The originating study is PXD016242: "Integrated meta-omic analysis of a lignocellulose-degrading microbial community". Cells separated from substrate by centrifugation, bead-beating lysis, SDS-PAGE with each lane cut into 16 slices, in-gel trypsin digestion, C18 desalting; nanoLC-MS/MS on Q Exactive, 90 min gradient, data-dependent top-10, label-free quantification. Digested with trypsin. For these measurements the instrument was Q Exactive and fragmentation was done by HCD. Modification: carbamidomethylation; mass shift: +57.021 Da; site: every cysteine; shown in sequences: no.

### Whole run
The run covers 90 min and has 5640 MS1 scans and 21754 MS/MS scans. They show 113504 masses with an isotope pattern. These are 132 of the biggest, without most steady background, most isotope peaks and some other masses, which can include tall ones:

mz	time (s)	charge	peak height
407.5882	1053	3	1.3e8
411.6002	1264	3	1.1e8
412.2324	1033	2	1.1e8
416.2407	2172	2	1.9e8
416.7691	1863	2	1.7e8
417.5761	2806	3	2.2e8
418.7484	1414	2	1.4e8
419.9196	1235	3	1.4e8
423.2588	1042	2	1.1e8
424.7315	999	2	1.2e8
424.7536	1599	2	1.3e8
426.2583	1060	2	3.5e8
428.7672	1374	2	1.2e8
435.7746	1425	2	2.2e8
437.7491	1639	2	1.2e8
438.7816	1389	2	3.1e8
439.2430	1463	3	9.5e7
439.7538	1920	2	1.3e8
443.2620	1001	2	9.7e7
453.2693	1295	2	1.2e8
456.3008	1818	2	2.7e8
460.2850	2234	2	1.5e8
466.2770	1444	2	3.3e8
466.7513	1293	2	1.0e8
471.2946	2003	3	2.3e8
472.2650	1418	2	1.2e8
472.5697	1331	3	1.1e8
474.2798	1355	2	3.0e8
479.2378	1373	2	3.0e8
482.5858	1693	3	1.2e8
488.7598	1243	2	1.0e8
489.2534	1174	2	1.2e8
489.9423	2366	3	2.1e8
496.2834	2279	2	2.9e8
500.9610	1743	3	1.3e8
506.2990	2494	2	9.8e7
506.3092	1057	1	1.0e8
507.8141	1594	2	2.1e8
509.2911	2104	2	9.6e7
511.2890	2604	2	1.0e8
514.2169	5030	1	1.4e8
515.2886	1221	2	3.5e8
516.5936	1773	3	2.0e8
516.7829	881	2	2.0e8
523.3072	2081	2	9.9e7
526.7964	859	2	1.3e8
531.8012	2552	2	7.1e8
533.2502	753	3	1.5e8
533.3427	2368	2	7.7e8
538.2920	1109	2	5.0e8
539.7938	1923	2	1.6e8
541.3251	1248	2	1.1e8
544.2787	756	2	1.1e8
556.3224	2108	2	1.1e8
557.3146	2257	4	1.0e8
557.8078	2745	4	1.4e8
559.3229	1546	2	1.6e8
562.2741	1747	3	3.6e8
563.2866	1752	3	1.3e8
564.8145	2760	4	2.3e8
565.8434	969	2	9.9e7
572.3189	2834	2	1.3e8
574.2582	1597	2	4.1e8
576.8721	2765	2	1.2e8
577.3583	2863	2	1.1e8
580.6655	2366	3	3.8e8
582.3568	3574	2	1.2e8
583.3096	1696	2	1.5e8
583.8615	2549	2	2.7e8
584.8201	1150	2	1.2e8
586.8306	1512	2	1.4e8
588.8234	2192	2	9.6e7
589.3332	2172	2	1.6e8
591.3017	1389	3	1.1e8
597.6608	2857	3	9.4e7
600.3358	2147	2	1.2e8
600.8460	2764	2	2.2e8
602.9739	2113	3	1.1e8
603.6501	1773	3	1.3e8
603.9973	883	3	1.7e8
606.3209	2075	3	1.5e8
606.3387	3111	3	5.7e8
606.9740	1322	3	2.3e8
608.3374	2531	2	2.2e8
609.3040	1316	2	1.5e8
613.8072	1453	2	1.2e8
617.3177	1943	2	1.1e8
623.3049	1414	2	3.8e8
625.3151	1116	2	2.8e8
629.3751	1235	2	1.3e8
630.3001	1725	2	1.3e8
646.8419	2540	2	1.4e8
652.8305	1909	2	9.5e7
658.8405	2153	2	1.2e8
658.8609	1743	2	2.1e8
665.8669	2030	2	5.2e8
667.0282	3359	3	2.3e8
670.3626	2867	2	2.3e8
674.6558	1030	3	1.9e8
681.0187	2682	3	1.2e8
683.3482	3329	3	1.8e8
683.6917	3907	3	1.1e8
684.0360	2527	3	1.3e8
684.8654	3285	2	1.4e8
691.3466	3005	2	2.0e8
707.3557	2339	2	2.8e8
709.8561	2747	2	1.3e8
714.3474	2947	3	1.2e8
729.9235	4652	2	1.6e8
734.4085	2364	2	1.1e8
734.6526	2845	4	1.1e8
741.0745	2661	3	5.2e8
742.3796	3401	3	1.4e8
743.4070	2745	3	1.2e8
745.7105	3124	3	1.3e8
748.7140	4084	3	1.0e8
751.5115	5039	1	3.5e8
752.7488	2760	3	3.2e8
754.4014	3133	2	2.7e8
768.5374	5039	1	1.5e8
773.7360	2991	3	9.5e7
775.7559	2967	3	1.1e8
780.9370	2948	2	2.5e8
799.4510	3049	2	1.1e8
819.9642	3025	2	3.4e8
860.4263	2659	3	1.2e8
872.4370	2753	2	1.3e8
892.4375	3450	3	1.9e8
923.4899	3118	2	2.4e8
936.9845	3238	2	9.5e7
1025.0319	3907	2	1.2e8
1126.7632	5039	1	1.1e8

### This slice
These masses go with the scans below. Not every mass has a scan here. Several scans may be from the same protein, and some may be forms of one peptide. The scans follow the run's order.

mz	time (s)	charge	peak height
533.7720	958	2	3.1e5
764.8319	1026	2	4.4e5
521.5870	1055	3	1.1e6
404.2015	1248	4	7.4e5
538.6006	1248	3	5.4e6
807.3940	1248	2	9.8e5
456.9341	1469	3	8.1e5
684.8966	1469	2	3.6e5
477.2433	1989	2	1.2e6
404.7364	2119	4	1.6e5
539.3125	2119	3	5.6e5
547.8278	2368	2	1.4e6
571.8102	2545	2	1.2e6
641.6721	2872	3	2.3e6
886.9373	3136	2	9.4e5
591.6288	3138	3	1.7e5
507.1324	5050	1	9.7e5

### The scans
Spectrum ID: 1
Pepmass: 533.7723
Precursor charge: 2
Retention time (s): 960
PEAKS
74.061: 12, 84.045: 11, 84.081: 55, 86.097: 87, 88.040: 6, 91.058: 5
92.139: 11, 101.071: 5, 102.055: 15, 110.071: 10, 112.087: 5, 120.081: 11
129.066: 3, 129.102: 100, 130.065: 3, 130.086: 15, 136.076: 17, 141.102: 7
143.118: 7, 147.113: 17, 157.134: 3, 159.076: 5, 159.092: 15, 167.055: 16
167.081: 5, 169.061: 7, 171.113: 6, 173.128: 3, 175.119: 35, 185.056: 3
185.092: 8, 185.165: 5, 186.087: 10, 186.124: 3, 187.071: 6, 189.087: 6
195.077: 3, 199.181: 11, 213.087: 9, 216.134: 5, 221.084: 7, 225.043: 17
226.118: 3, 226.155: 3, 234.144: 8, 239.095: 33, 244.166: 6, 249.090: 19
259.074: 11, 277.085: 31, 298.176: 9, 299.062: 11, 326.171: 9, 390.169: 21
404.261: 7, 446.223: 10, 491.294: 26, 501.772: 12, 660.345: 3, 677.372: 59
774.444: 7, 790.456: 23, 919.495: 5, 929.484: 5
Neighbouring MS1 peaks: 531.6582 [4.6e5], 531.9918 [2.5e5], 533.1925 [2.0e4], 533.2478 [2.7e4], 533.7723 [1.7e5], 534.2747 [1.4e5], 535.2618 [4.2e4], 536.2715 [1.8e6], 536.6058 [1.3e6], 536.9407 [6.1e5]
Matches:
- M(ox)EIWSTKR	0.99
Source protein: CzcB-like alpha-helical hairpin domain-containing protein (Cst_c23880, L7VUT6, Thermoclostridium stercorarium)
Fragment ions:
y1 +R	175.119
y3 +TK	404.261
y4 +S	491.294
y5 +W	677.372
y6 +I	790.456
y7 +E	919.495
b2 +M(ox)E	277.085
b3 +I	390.169
y5-NH3	660.345
b2-CH4SO	213.087
b2-H2O	259.074
b3-CH4SO	326.171
a2	249.090
parent-CH4SO++	501.772
Imm-T	74.061
Imm-E-H2O	84.045
Imm-K-NH3	84.081
Imm-L/I	86.097
Imm-E	102.055
Imm-R-NH3	112.087
Imm-W	159.092

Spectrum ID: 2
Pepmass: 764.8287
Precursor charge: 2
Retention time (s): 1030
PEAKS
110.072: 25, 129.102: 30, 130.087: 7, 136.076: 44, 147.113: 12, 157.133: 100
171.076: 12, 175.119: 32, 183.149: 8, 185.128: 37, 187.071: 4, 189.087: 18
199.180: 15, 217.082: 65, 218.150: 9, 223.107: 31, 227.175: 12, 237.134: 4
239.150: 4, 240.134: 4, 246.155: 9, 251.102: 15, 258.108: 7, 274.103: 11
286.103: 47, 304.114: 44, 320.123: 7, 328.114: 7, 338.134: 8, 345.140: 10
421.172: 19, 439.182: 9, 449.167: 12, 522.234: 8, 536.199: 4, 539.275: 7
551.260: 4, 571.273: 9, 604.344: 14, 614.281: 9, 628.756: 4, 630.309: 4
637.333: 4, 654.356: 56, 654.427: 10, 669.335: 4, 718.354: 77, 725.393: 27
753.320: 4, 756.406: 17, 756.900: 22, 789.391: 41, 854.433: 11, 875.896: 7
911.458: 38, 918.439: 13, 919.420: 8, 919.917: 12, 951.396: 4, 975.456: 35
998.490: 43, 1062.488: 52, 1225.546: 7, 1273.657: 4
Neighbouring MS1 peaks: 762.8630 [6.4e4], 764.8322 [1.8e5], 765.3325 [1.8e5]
Matches:
- TDSYSGEAPVEM(ox)AR	0.90
Source protein: peptidylprolyl isomerase (Cthe_3165, A3DK81, Acetivibrio thermocellus)
Fragment ions:
y1 +R	175.119
y2 +A	246.155
y4 +EM(ox)	522.234
y6 +PV	718.354
y7 +A	789.391
y8 +E	918.439
y9 +G	975.456
y10 +S	1062.488
y11 +Y	1225.546
b2 +TD	217.082
b3 +S	304.114
y6-CH4SO	654.356
y7-CH4SO	725.393
y8-CH4SO	854.433
y9-CH4SO	911.458
y10-CH4SO	998.490
b3-H2O	286.103
b4-H2O	449.167
b5-H2O	536.199
a2	189.087
internal GE	187.071
internal SY-CO	223.107
internal SY	251.102
internal GEA	258.108
internal SGE	274.103
internal SYS-H2O	320.123
internal SYS	338.134
internal SGEA	345.140
Imm-Y	136.076

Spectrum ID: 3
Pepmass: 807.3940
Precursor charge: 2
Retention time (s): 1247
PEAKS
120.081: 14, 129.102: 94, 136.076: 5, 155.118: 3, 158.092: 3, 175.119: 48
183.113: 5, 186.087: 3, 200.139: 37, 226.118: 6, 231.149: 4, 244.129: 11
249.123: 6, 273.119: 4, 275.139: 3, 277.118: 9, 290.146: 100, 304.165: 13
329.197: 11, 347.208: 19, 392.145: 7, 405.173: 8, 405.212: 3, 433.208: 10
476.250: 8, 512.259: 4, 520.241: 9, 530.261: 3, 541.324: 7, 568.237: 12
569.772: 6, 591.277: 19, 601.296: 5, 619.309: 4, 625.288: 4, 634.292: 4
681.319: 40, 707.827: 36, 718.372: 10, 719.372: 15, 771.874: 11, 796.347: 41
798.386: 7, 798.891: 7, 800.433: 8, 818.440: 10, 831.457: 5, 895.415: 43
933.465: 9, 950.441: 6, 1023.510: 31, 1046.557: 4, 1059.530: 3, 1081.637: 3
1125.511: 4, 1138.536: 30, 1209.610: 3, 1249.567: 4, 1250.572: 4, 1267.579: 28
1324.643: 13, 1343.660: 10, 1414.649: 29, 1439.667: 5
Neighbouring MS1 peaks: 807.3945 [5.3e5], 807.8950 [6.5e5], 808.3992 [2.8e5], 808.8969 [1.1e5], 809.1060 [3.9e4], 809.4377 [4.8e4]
Matches:
- AKFEDKVDLYDDR	0.99
Source protein: Methyl-coenzyme M reductase I subunit beta (mcrB, O27236, Methanothermobacter thermautotrophicus)
Fragment ions:
y1 +R	175.119
y2 +D	290.146
y3 +D	405.173
y4 +Y	568.237
y5 +L	681.319
y6 +D	796.347
y7 +V	895.415
y8 +K	1023.510
y8++	512.259
y9 +D	1138.536
y9++	569.772
y10 +E	1267.579
y10++	634.292
y11 +F	1414.649
y11++	707.827
y12++ +K	771.874
b2 +AK	200.139
b3 +F	347.208
b4 +E	476.250
b5 +D	591.277
b6 +K	719.372
b7 +V	818.440
b8 +D	933.465
b9 +L	1046.557
b10 +Y	1209.610
b11 +D	1324.643
b12 +D	1439.667
y1-NH3	158.092
y2-NH3	273.119
y10-H2O	1249.567
y10-H2O++	625.288
b2-NH3	183.113
b3-H2O	329.197
b7-H2O	800.433
parent-H2O++	798.386
internal DK	244.129
internal FE-CO	249.123
internal FE	277.118
internal FED	392.145
internal KFE	405.212
internal KFED	520.241
Imm-F	120.081
Imm-Y	136.076
parent-H2O++ isotope	798.891
y10-H2O isotope	1250.572

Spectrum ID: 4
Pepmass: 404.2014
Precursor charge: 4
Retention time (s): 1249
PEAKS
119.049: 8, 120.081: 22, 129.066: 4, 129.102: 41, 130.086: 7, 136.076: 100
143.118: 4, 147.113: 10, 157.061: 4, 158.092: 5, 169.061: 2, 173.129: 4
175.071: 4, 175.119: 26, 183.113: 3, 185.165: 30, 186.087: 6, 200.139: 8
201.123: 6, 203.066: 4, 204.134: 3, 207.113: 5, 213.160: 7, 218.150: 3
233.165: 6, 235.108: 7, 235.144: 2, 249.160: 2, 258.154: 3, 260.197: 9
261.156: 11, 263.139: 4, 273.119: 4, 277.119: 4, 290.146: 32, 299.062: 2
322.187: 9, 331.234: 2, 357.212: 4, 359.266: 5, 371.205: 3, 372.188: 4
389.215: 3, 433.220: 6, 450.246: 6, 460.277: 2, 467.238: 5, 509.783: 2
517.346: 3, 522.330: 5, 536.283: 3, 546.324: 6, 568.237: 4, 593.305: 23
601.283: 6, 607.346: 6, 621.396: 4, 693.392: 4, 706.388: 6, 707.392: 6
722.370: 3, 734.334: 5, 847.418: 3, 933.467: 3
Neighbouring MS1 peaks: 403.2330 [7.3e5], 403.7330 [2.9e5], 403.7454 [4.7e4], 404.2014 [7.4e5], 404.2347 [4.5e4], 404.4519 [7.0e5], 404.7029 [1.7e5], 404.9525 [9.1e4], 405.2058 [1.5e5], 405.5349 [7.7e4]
Same neutral mass as scan 3, at another charge and at about the same time. Shared peaks include that scan's b2, b8, y1, y2 and y4.
Matches:
- AKFEDKVDLYDDR	0.90
Source protein: Methyl-coenzyme M reductase I subunit beta (mcrB, O27236, Methanothermobacter thermautotrophicus)
Fragment ions:
y1 +R	175.119
y2 +D	290.146
y4 +YD	568.237
b2 +AK	200.139
b8	933.467
b8++	467.238
y1-NH3	158.092
y2-NH3	273.119
b2-NH3	183.113
Imm-F	120.081
Imm-Y	136.076

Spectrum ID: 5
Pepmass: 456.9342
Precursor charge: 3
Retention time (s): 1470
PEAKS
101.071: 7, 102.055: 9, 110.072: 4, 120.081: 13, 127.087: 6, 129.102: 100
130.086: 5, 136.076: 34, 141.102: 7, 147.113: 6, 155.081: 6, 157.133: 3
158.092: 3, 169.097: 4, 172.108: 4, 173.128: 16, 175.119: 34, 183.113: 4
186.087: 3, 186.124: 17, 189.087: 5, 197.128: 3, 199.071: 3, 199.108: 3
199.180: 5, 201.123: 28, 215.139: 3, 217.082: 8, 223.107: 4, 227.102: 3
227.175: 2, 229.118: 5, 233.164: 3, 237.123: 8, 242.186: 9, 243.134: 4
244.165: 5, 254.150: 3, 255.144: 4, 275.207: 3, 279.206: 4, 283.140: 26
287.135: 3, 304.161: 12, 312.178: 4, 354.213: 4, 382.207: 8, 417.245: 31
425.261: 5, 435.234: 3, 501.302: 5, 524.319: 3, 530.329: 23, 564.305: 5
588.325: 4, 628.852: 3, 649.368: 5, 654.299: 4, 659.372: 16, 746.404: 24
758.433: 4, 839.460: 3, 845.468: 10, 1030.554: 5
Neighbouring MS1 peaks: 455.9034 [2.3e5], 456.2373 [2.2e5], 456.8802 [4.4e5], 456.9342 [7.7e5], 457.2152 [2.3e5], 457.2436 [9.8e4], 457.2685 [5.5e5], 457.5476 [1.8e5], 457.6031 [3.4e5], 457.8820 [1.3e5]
Matches:
- LKPGQVSEIIER	0.99
Source protein: peptidylprolyl isomerase (Cthe_3165, A3DK81, Acetivibrio thermocellus)
Fragment ions:
y1 +R	175.119
y2 +E	304.161
y3 +I	417.245
y4 +I	530.329
y5 +E	659.372
y6 +S	746.404
y7 +V	845.468
y9 +GQ	1030.554
y10++ +P	564.305
b2 +LK	242.186
b5 +PGQ	524.319
b8 +VSE	839.460
y1-NH3	158.092
y2-NH3	287.135
b5-NH3++	254.150
internal PGQ	283.140
internal PGQV	382.207
Imm-Q	101.071
Imm-E	102.055

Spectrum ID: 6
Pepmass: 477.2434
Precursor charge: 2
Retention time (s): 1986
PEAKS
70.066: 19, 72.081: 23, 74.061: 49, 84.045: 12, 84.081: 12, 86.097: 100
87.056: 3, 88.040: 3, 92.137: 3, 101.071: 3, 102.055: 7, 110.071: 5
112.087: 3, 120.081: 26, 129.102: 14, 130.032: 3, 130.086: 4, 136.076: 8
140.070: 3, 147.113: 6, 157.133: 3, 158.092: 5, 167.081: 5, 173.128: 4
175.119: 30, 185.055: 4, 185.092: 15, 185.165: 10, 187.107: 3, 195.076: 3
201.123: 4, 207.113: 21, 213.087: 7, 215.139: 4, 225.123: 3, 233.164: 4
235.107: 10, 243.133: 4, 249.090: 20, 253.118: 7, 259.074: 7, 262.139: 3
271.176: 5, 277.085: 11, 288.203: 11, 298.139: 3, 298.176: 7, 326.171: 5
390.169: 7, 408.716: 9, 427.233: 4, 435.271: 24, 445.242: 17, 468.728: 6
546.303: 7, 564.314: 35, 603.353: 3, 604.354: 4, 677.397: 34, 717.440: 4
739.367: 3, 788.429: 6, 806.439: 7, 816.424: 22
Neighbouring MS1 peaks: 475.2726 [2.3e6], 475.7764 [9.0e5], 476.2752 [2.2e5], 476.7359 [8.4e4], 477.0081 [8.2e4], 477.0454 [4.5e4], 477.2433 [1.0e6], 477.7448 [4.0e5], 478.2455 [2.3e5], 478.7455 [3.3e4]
Matches:
- M(ox)ELEFLR	0.99
Source protein: Amidohydrolase subfamily (COPRO5265_1347, B5YA51, Coprothermobacter proteolyticus)
Fragment ions:
y1 +R	175.119
y2 +L	288.203
y3 +F	435.271
y4 +E	564.314
y5 +L	677.397
y6 +E	806.439
b2 +M(ox)E	277.085
b3 +L	390.169
y1-NH3	158.092
y2-NH3	271.176
y4-H2O	546.303
y6-H2O	788.429
b2-CH4SO	213.087
b2-H2O	259.074
b3-CH4SO	326.171
a2	249.090
parent-CH4SO++	445.242
parent-NH3++	468.728
internal EL-CO	215.139
internal EL-H2O	225.123
internal EL	243.133
Imm-E-H2O	84.045
Imm-L/I	86.097
Imm-E	102.055
Imm-R-NH3	112.087
Imm-F	120.081

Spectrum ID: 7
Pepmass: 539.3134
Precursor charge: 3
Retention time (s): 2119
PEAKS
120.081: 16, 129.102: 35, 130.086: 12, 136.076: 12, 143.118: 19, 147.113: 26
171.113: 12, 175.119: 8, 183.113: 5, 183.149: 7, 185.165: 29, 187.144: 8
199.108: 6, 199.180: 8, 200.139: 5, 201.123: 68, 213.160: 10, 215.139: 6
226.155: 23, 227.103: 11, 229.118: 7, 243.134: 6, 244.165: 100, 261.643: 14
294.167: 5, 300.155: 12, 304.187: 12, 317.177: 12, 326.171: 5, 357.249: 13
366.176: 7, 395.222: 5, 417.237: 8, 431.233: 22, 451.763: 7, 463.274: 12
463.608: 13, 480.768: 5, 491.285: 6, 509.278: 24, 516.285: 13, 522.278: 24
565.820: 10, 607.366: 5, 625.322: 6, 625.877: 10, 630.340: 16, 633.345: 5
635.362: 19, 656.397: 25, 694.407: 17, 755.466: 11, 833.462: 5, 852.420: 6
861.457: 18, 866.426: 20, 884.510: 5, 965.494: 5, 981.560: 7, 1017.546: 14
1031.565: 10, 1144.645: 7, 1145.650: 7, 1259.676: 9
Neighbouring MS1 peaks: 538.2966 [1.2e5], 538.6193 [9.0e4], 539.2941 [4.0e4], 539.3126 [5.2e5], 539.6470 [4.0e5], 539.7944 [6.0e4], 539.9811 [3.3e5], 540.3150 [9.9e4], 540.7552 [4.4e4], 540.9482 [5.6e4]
Matches:
- DLHRIPEVGLELPK	0.99
Source protein: Amidohydrolase subfamily (COPRO5265_1347, B5YA51, Coprothermobacter proteolyticus)
Fragment ions:
y1 +K	147.113
y2 +P	244.165
y3 +L	357.249
y6 +GLE	656.397
y7 +V	755.466
y8 +E	884.510
y9 +P	981.560
y9++	491.285
y11++ +RI	625.877
y12++ +H	694.407
y12+++	463.274
b2 +DL	229.118
b3 +H	366.176
b4 +R	522.278
b4++	261.643
b5 +I	635.362
b7 +PE	861.457
b7++	431.233
b8++ +V	480.768
b9 +G	1017.546
b9++	509.278
b10++ +L	565.820
b11 +E	1259.676
b11++	630.340
y1-H2O	129.102
y1-NH3	130.086
y2-H2O	226.155
a2	201.123
a5	607.366
a7	833.462
internal GL-CO	143.118
internal GL	171.113
internal PE-CO	199.108
internal LE-CO	215.139
internal PE	227.103
internal LE	243.134
internal HR	294.167
internal GLE	300.155
internal PEV	326.171
internal PEVGLE	625.322
y12+++ isotope	463.608

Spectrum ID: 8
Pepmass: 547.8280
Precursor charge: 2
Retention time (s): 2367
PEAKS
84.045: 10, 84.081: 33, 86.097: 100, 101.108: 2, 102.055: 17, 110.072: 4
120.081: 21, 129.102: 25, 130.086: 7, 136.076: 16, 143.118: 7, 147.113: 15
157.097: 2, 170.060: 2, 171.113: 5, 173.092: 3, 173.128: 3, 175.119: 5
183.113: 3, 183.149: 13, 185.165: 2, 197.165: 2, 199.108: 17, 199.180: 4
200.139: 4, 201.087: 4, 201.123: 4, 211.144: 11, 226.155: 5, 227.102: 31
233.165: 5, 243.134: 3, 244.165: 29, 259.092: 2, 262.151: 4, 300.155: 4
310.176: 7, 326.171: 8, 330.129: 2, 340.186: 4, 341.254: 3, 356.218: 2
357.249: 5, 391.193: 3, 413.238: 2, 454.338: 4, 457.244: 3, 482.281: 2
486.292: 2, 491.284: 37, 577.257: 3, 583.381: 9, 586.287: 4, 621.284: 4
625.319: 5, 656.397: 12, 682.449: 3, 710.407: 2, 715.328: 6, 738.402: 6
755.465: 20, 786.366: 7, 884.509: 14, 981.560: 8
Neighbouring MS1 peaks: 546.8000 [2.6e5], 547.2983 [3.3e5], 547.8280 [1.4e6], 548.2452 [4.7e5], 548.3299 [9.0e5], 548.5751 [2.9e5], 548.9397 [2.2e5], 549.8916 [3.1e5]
Compared with scan 7, the neutral mass is about 521.28 Da lighter. The peaks in common include scan 7's y1, y2, y3, y6, y7, y8, y9 and y9++. Moved by the same mass: scan 7's b7 to 340.186 (b3 here), b11 to 738.402 (b7 here).
Matches:
- IPEVGLELPK	0.99
Source protein: Amidohydrolase subfamily (COPRO5265_1347, B5YA51, Coprothermobacter proteolyticus)
Fragment ions:
y1 +K	147.113
y2 +P	244.165
y3 +L	357.249
y4 +E	486.292
y6 +GL	656.397
y7 +V	755.465
y8 +E	884.509
y9 +P	981.560
y9++	491.284
b2 +IP	211.144
b3 +E	340.186
b7	738.402
y1-H2O	129.102
y1-NH3	130.086
y2-H2O	226.155
y9-H2O++	482.281
a2	183.149
a7	710.407
internal GL-CO	143.118
internal VG	157.097
internal GL	171.113
internal PE-CO	199.108
internal PE	227.102
internal LE	243.134
internal GLE	300.155
internal PEV	326.171
internal LEL	356.218
internal GLEL	413.238
internal PEVGLE	625.319
Imm-E-H2O	84.045
Imm-K-NH3	84.081
Imm-L/I	86.097
Imm-K	101.108
Imm-E	102.055

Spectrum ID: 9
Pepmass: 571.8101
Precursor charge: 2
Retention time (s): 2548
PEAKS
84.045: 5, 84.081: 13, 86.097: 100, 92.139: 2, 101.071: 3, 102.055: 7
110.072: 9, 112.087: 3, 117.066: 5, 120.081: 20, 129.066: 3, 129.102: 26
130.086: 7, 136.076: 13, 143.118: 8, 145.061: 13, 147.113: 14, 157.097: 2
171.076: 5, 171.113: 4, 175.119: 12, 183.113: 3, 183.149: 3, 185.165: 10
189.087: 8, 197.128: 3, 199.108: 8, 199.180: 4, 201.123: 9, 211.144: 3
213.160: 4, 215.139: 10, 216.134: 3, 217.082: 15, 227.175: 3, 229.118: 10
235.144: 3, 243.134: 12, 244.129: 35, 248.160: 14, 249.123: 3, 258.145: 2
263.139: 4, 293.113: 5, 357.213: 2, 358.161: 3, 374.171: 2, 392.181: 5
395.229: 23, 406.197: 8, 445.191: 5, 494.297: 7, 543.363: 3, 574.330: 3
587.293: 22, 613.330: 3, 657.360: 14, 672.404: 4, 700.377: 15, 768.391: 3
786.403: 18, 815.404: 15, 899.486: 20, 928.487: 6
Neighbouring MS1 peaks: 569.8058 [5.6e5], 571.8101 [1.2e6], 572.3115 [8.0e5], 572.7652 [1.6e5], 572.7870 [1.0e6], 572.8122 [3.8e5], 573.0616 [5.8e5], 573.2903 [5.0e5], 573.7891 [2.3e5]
Matches:
- SGVLEYVFTK	0.99
Source protein: peptidylprolyl isomerase (Cthe_3165, A3DK81, Acetivibrio thermocellus)
Fragment ions:
y1 +K	147.113
y2 +T	248.160
y3 +F	395.229
y4 +V	494.297
y5 +Y	657.360
y6 +E	786.403
y7 +L	899.486
b2 +SG	145.061
b3 +V	244.129
b4 +L	357.213
y1-H2O	129.102
y1-NH3	130.086
y6-H2O	768.391
a2	117.066
a3	216.134
internal GV	157.097
internal VL-CO	185.165
internal VL	213.160
internal LE-CO	215.139
internal YV-CO	235.144
internal LE	243.134
internal FT	249.123
internal YV	263.139
internal EY	293.113
internal EYV-H2O	374.171
internal EYV	392.181
internal LEY	406.197
Imm-E-H2O	84.045
Imm-K-NH3	84.081
Imm-L/I	86.097
Imm-E	102.055
Imm-F	120.081
Imm-Y	136.076
Probable co-eluting peptide: TDIDLPWER, charge 2, m/z 572.79; its peaks: y1 175.119, b2 217.082, b4 445.191, y4 587.293, y5 700.377, y6 815.404, y7 928.487

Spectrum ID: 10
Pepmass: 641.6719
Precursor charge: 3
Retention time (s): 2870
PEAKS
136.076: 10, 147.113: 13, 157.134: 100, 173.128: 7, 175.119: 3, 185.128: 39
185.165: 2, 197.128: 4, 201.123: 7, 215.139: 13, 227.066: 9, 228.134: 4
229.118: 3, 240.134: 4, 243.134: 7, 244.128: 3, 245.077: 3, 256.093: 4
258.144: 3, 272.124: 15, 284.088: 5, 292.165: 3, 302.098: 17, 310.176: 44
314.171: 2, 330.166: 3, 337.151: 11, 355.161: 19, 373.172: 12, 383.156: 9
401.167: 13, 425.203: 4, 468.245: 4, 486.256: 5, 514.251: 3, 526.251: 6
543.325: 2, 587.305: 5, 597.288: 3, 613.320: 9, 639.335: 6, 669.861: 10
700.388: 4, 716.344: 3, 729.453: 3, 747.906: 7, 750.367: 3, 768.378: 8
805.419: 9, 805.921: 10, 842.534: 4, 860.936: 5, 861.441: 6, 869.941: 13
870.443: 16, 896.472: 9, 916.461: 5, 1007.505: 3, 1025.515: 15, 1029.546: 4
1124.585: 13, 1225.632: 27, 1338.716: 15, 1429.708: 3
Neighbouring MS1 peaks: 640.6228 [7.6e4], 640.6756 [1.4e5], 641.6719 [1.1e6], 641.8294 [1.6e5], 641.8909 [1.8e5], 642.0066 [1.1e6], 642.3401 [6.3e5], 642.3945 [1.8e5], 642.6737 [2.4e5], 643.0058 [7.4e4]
Matches:
- ALEDGVITVEKELTDYK	0.99
Source protein: a variant or close relative of Methyl-coenzyme M reductase I subunit beta (mcrB, O27236, Methanothermobacter thermautotrophicus)
Fragment ions:
y1 +K	147.113
y2 +Y	310.176
y3 +D	425.203
y4 +T	526.251
y5 +L	639.335
y6 +E	768.378
y7 +K	896.472
y8 +E	1025.515
y9 +V	1124.585
y10 +T	1225.632
y10++	613.320
y11 +I	1338.716
y11++	669.861
y13++ +GV	747.906
y14++ +D	805.419
y15++ +E	869.941
b2 +AL	185.128
b3 +E	314.171
y2-H2O	292.165
y6-H2O	750.367
y8-H2O	1007.505
y15-H2O++	860.936
a2	157.134
internal TV-CO	173.128
internal IT-H2O	197.128
internal TV	201.123
internal IT	215.139
internal ED-H2O	227.066
internal VE	229.118
internal EK-H2O	240.134
internal LE	243.134
internal ED	245.077
internal EK	258.144
internal DGV	272.124
internal EDG-H2O	284.088
internal EDG	302.098
internal TVE	330.166
internal EDGV	401.167
internal VEKE	486.256
Imm-Y	136.076
y14++ isotope	805.921
y15-H2O++ isotope	861.441
y15++ isotope	870.443

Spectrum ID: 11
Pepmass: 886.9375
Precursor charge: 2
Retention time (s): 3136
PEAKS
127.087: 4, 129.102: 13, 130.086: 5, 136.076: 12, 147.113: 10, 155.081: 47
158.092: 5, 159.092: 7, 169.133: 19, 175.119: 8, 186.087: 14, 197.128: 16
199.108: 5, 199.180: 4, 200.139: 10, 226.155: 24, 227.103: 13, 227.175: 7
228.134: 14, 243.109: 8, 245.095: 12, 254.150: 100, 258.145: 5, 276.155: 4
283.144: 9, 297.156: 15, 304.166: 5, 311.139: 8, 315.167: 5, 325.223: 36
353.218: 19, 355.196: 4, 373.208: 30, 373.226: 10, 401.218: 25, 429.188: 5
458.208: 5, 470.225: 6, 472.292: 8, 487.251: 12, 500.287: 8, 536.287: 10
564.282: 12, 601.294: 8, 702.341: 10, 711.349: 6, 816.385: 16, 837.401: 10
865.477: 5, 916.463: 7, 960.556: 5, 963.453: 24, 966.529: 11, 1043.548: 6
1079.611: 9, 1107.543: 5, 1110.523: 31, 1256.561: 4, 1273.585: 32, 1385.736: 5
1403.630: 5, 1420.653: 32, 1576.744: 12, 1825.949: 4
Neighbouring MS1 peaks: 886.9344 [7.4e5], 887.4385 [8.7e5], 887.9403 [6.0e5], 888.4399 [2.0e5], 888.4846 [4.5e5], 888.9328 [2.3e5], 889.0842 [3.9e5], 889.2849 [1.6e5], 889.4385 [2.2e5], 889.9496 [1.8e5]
Matches:
- VPGVFYFFNTNNPEK	0.99
Source protein: Amidohydrolase subfamily (COPRO5265_1347, B5YA51, Coprothermobacter proteolyticus)
Fragment ions:
y1 +K	147.113
y2 +E	276.155
y3 +P	373.208
y4 +N	487.251
y5 +N	601.294
y6 +T	702.341
y7 +N	816.385
y8 +F	963.453
y9 +F	1110.523
y10 +Y	1273.585
y11 +F	1420.653
y13 +GV	1576.744
y14++ +P	837.401
b2 +VP	197.128
b3 +G	254.150
b4 +V	353.218
b5 +F	500.287
y1-H2O	129.102
y1-NH3	130.086
y2-H2O	258.145
y3-H2O	355.196
y4-NH3	470.225
y10-NH3	1256.561
y11-NH3	1403.630
a2	169.133
a3	226.155
a4	325.223
a5	472.292
internal PG-CO	127.087
internal PG	155.081
internal PE-CO	199.108
internal PE	227.103
internal FY-CO	283.144
internal GVF	304.166
internal FY	311.139
internal PGVF	401.218
internal FYF	458.208
internal PGVFY	564.282
internal PGVFYF	711.349
Imm-Y	136.076

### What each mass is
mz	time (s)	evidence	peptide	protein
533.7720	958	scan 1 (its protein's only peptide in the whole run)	M(ox)EIWSTKR	CzcB-like alpha-helical hairpin domain-containing protein (L7VUT6) (rests on one peptide)
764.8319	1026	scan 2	TDSYSGEAPVEM(ox)AR	peptidylprolyl isomerase (A3DK81)
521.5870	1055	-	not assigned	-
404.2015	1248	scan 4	AKFEDKVDLYDDR	mcrB
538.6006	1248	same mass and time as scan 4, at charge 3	AKFEDKVDLYDDR	mcrB
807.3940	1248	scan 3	AKFEDKVDLYDDR	mcrB
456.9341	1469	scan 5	LKPGQVSEIIER	peptidylprolyl isomerase (A3DK81)
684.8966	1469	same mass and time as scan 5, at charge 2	LKPGQVSEIIER	peptidylprolyl isomerase (A3DK81)
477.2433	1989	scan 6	M(ox)ELEFLR	Amidohydrolase subfamily (B5YA51)
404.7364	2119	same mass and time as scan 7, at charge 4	DLHRIPEVGLELPK	Amidohydrolase subfamily (B5YA51)
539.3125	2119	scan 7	DLHRIPEVGLELPK	Amidohydrolase subfamily (B5YA51)
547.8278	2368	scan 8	IPEVGLELPK	Amidohydrolase subfamily (B5YA51)
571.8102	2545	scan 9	SGVLEYVFTK	peptidylprolyl isomerase (A3DK81)
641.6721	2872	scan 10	ALEDGVITVEKELTDYK	a variant or close relative of mcrB
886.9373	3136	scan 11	VPGVFYFFNTNNPEK	Amidohydrolase subfamily (B5YA51)
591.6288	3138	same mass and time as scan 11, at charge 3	VPGVFYFFNTNNPEK	Amidohydrolase subfamily (B5YA51)
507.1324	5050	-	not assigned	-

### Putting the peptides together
- Scans 2, 5 and 9: 3 peptides of peptidylprolyl isomerase (Cthe_3165, A3DK81, Acetivibrio thermocellus). These scans cover residues 106-119, 280-289 and 309-320 of its 382 residues.
- Scans 3, 4 and 10: 2 peptides of Methyl-coenzyme M reductase I subunit beta (mcrB, O27236, Methanothermobacter thermautotrophicus) or of its close relatives.
- Scans 6, 7, 8 and 11: 4 peptides of Amidohydrolase subfamily (COPRO5265_1347, B5YA51, Coprothermobacter proteolyticus). These scans cover residues 1-7, 19-32 and 336-350 of its 385 residues.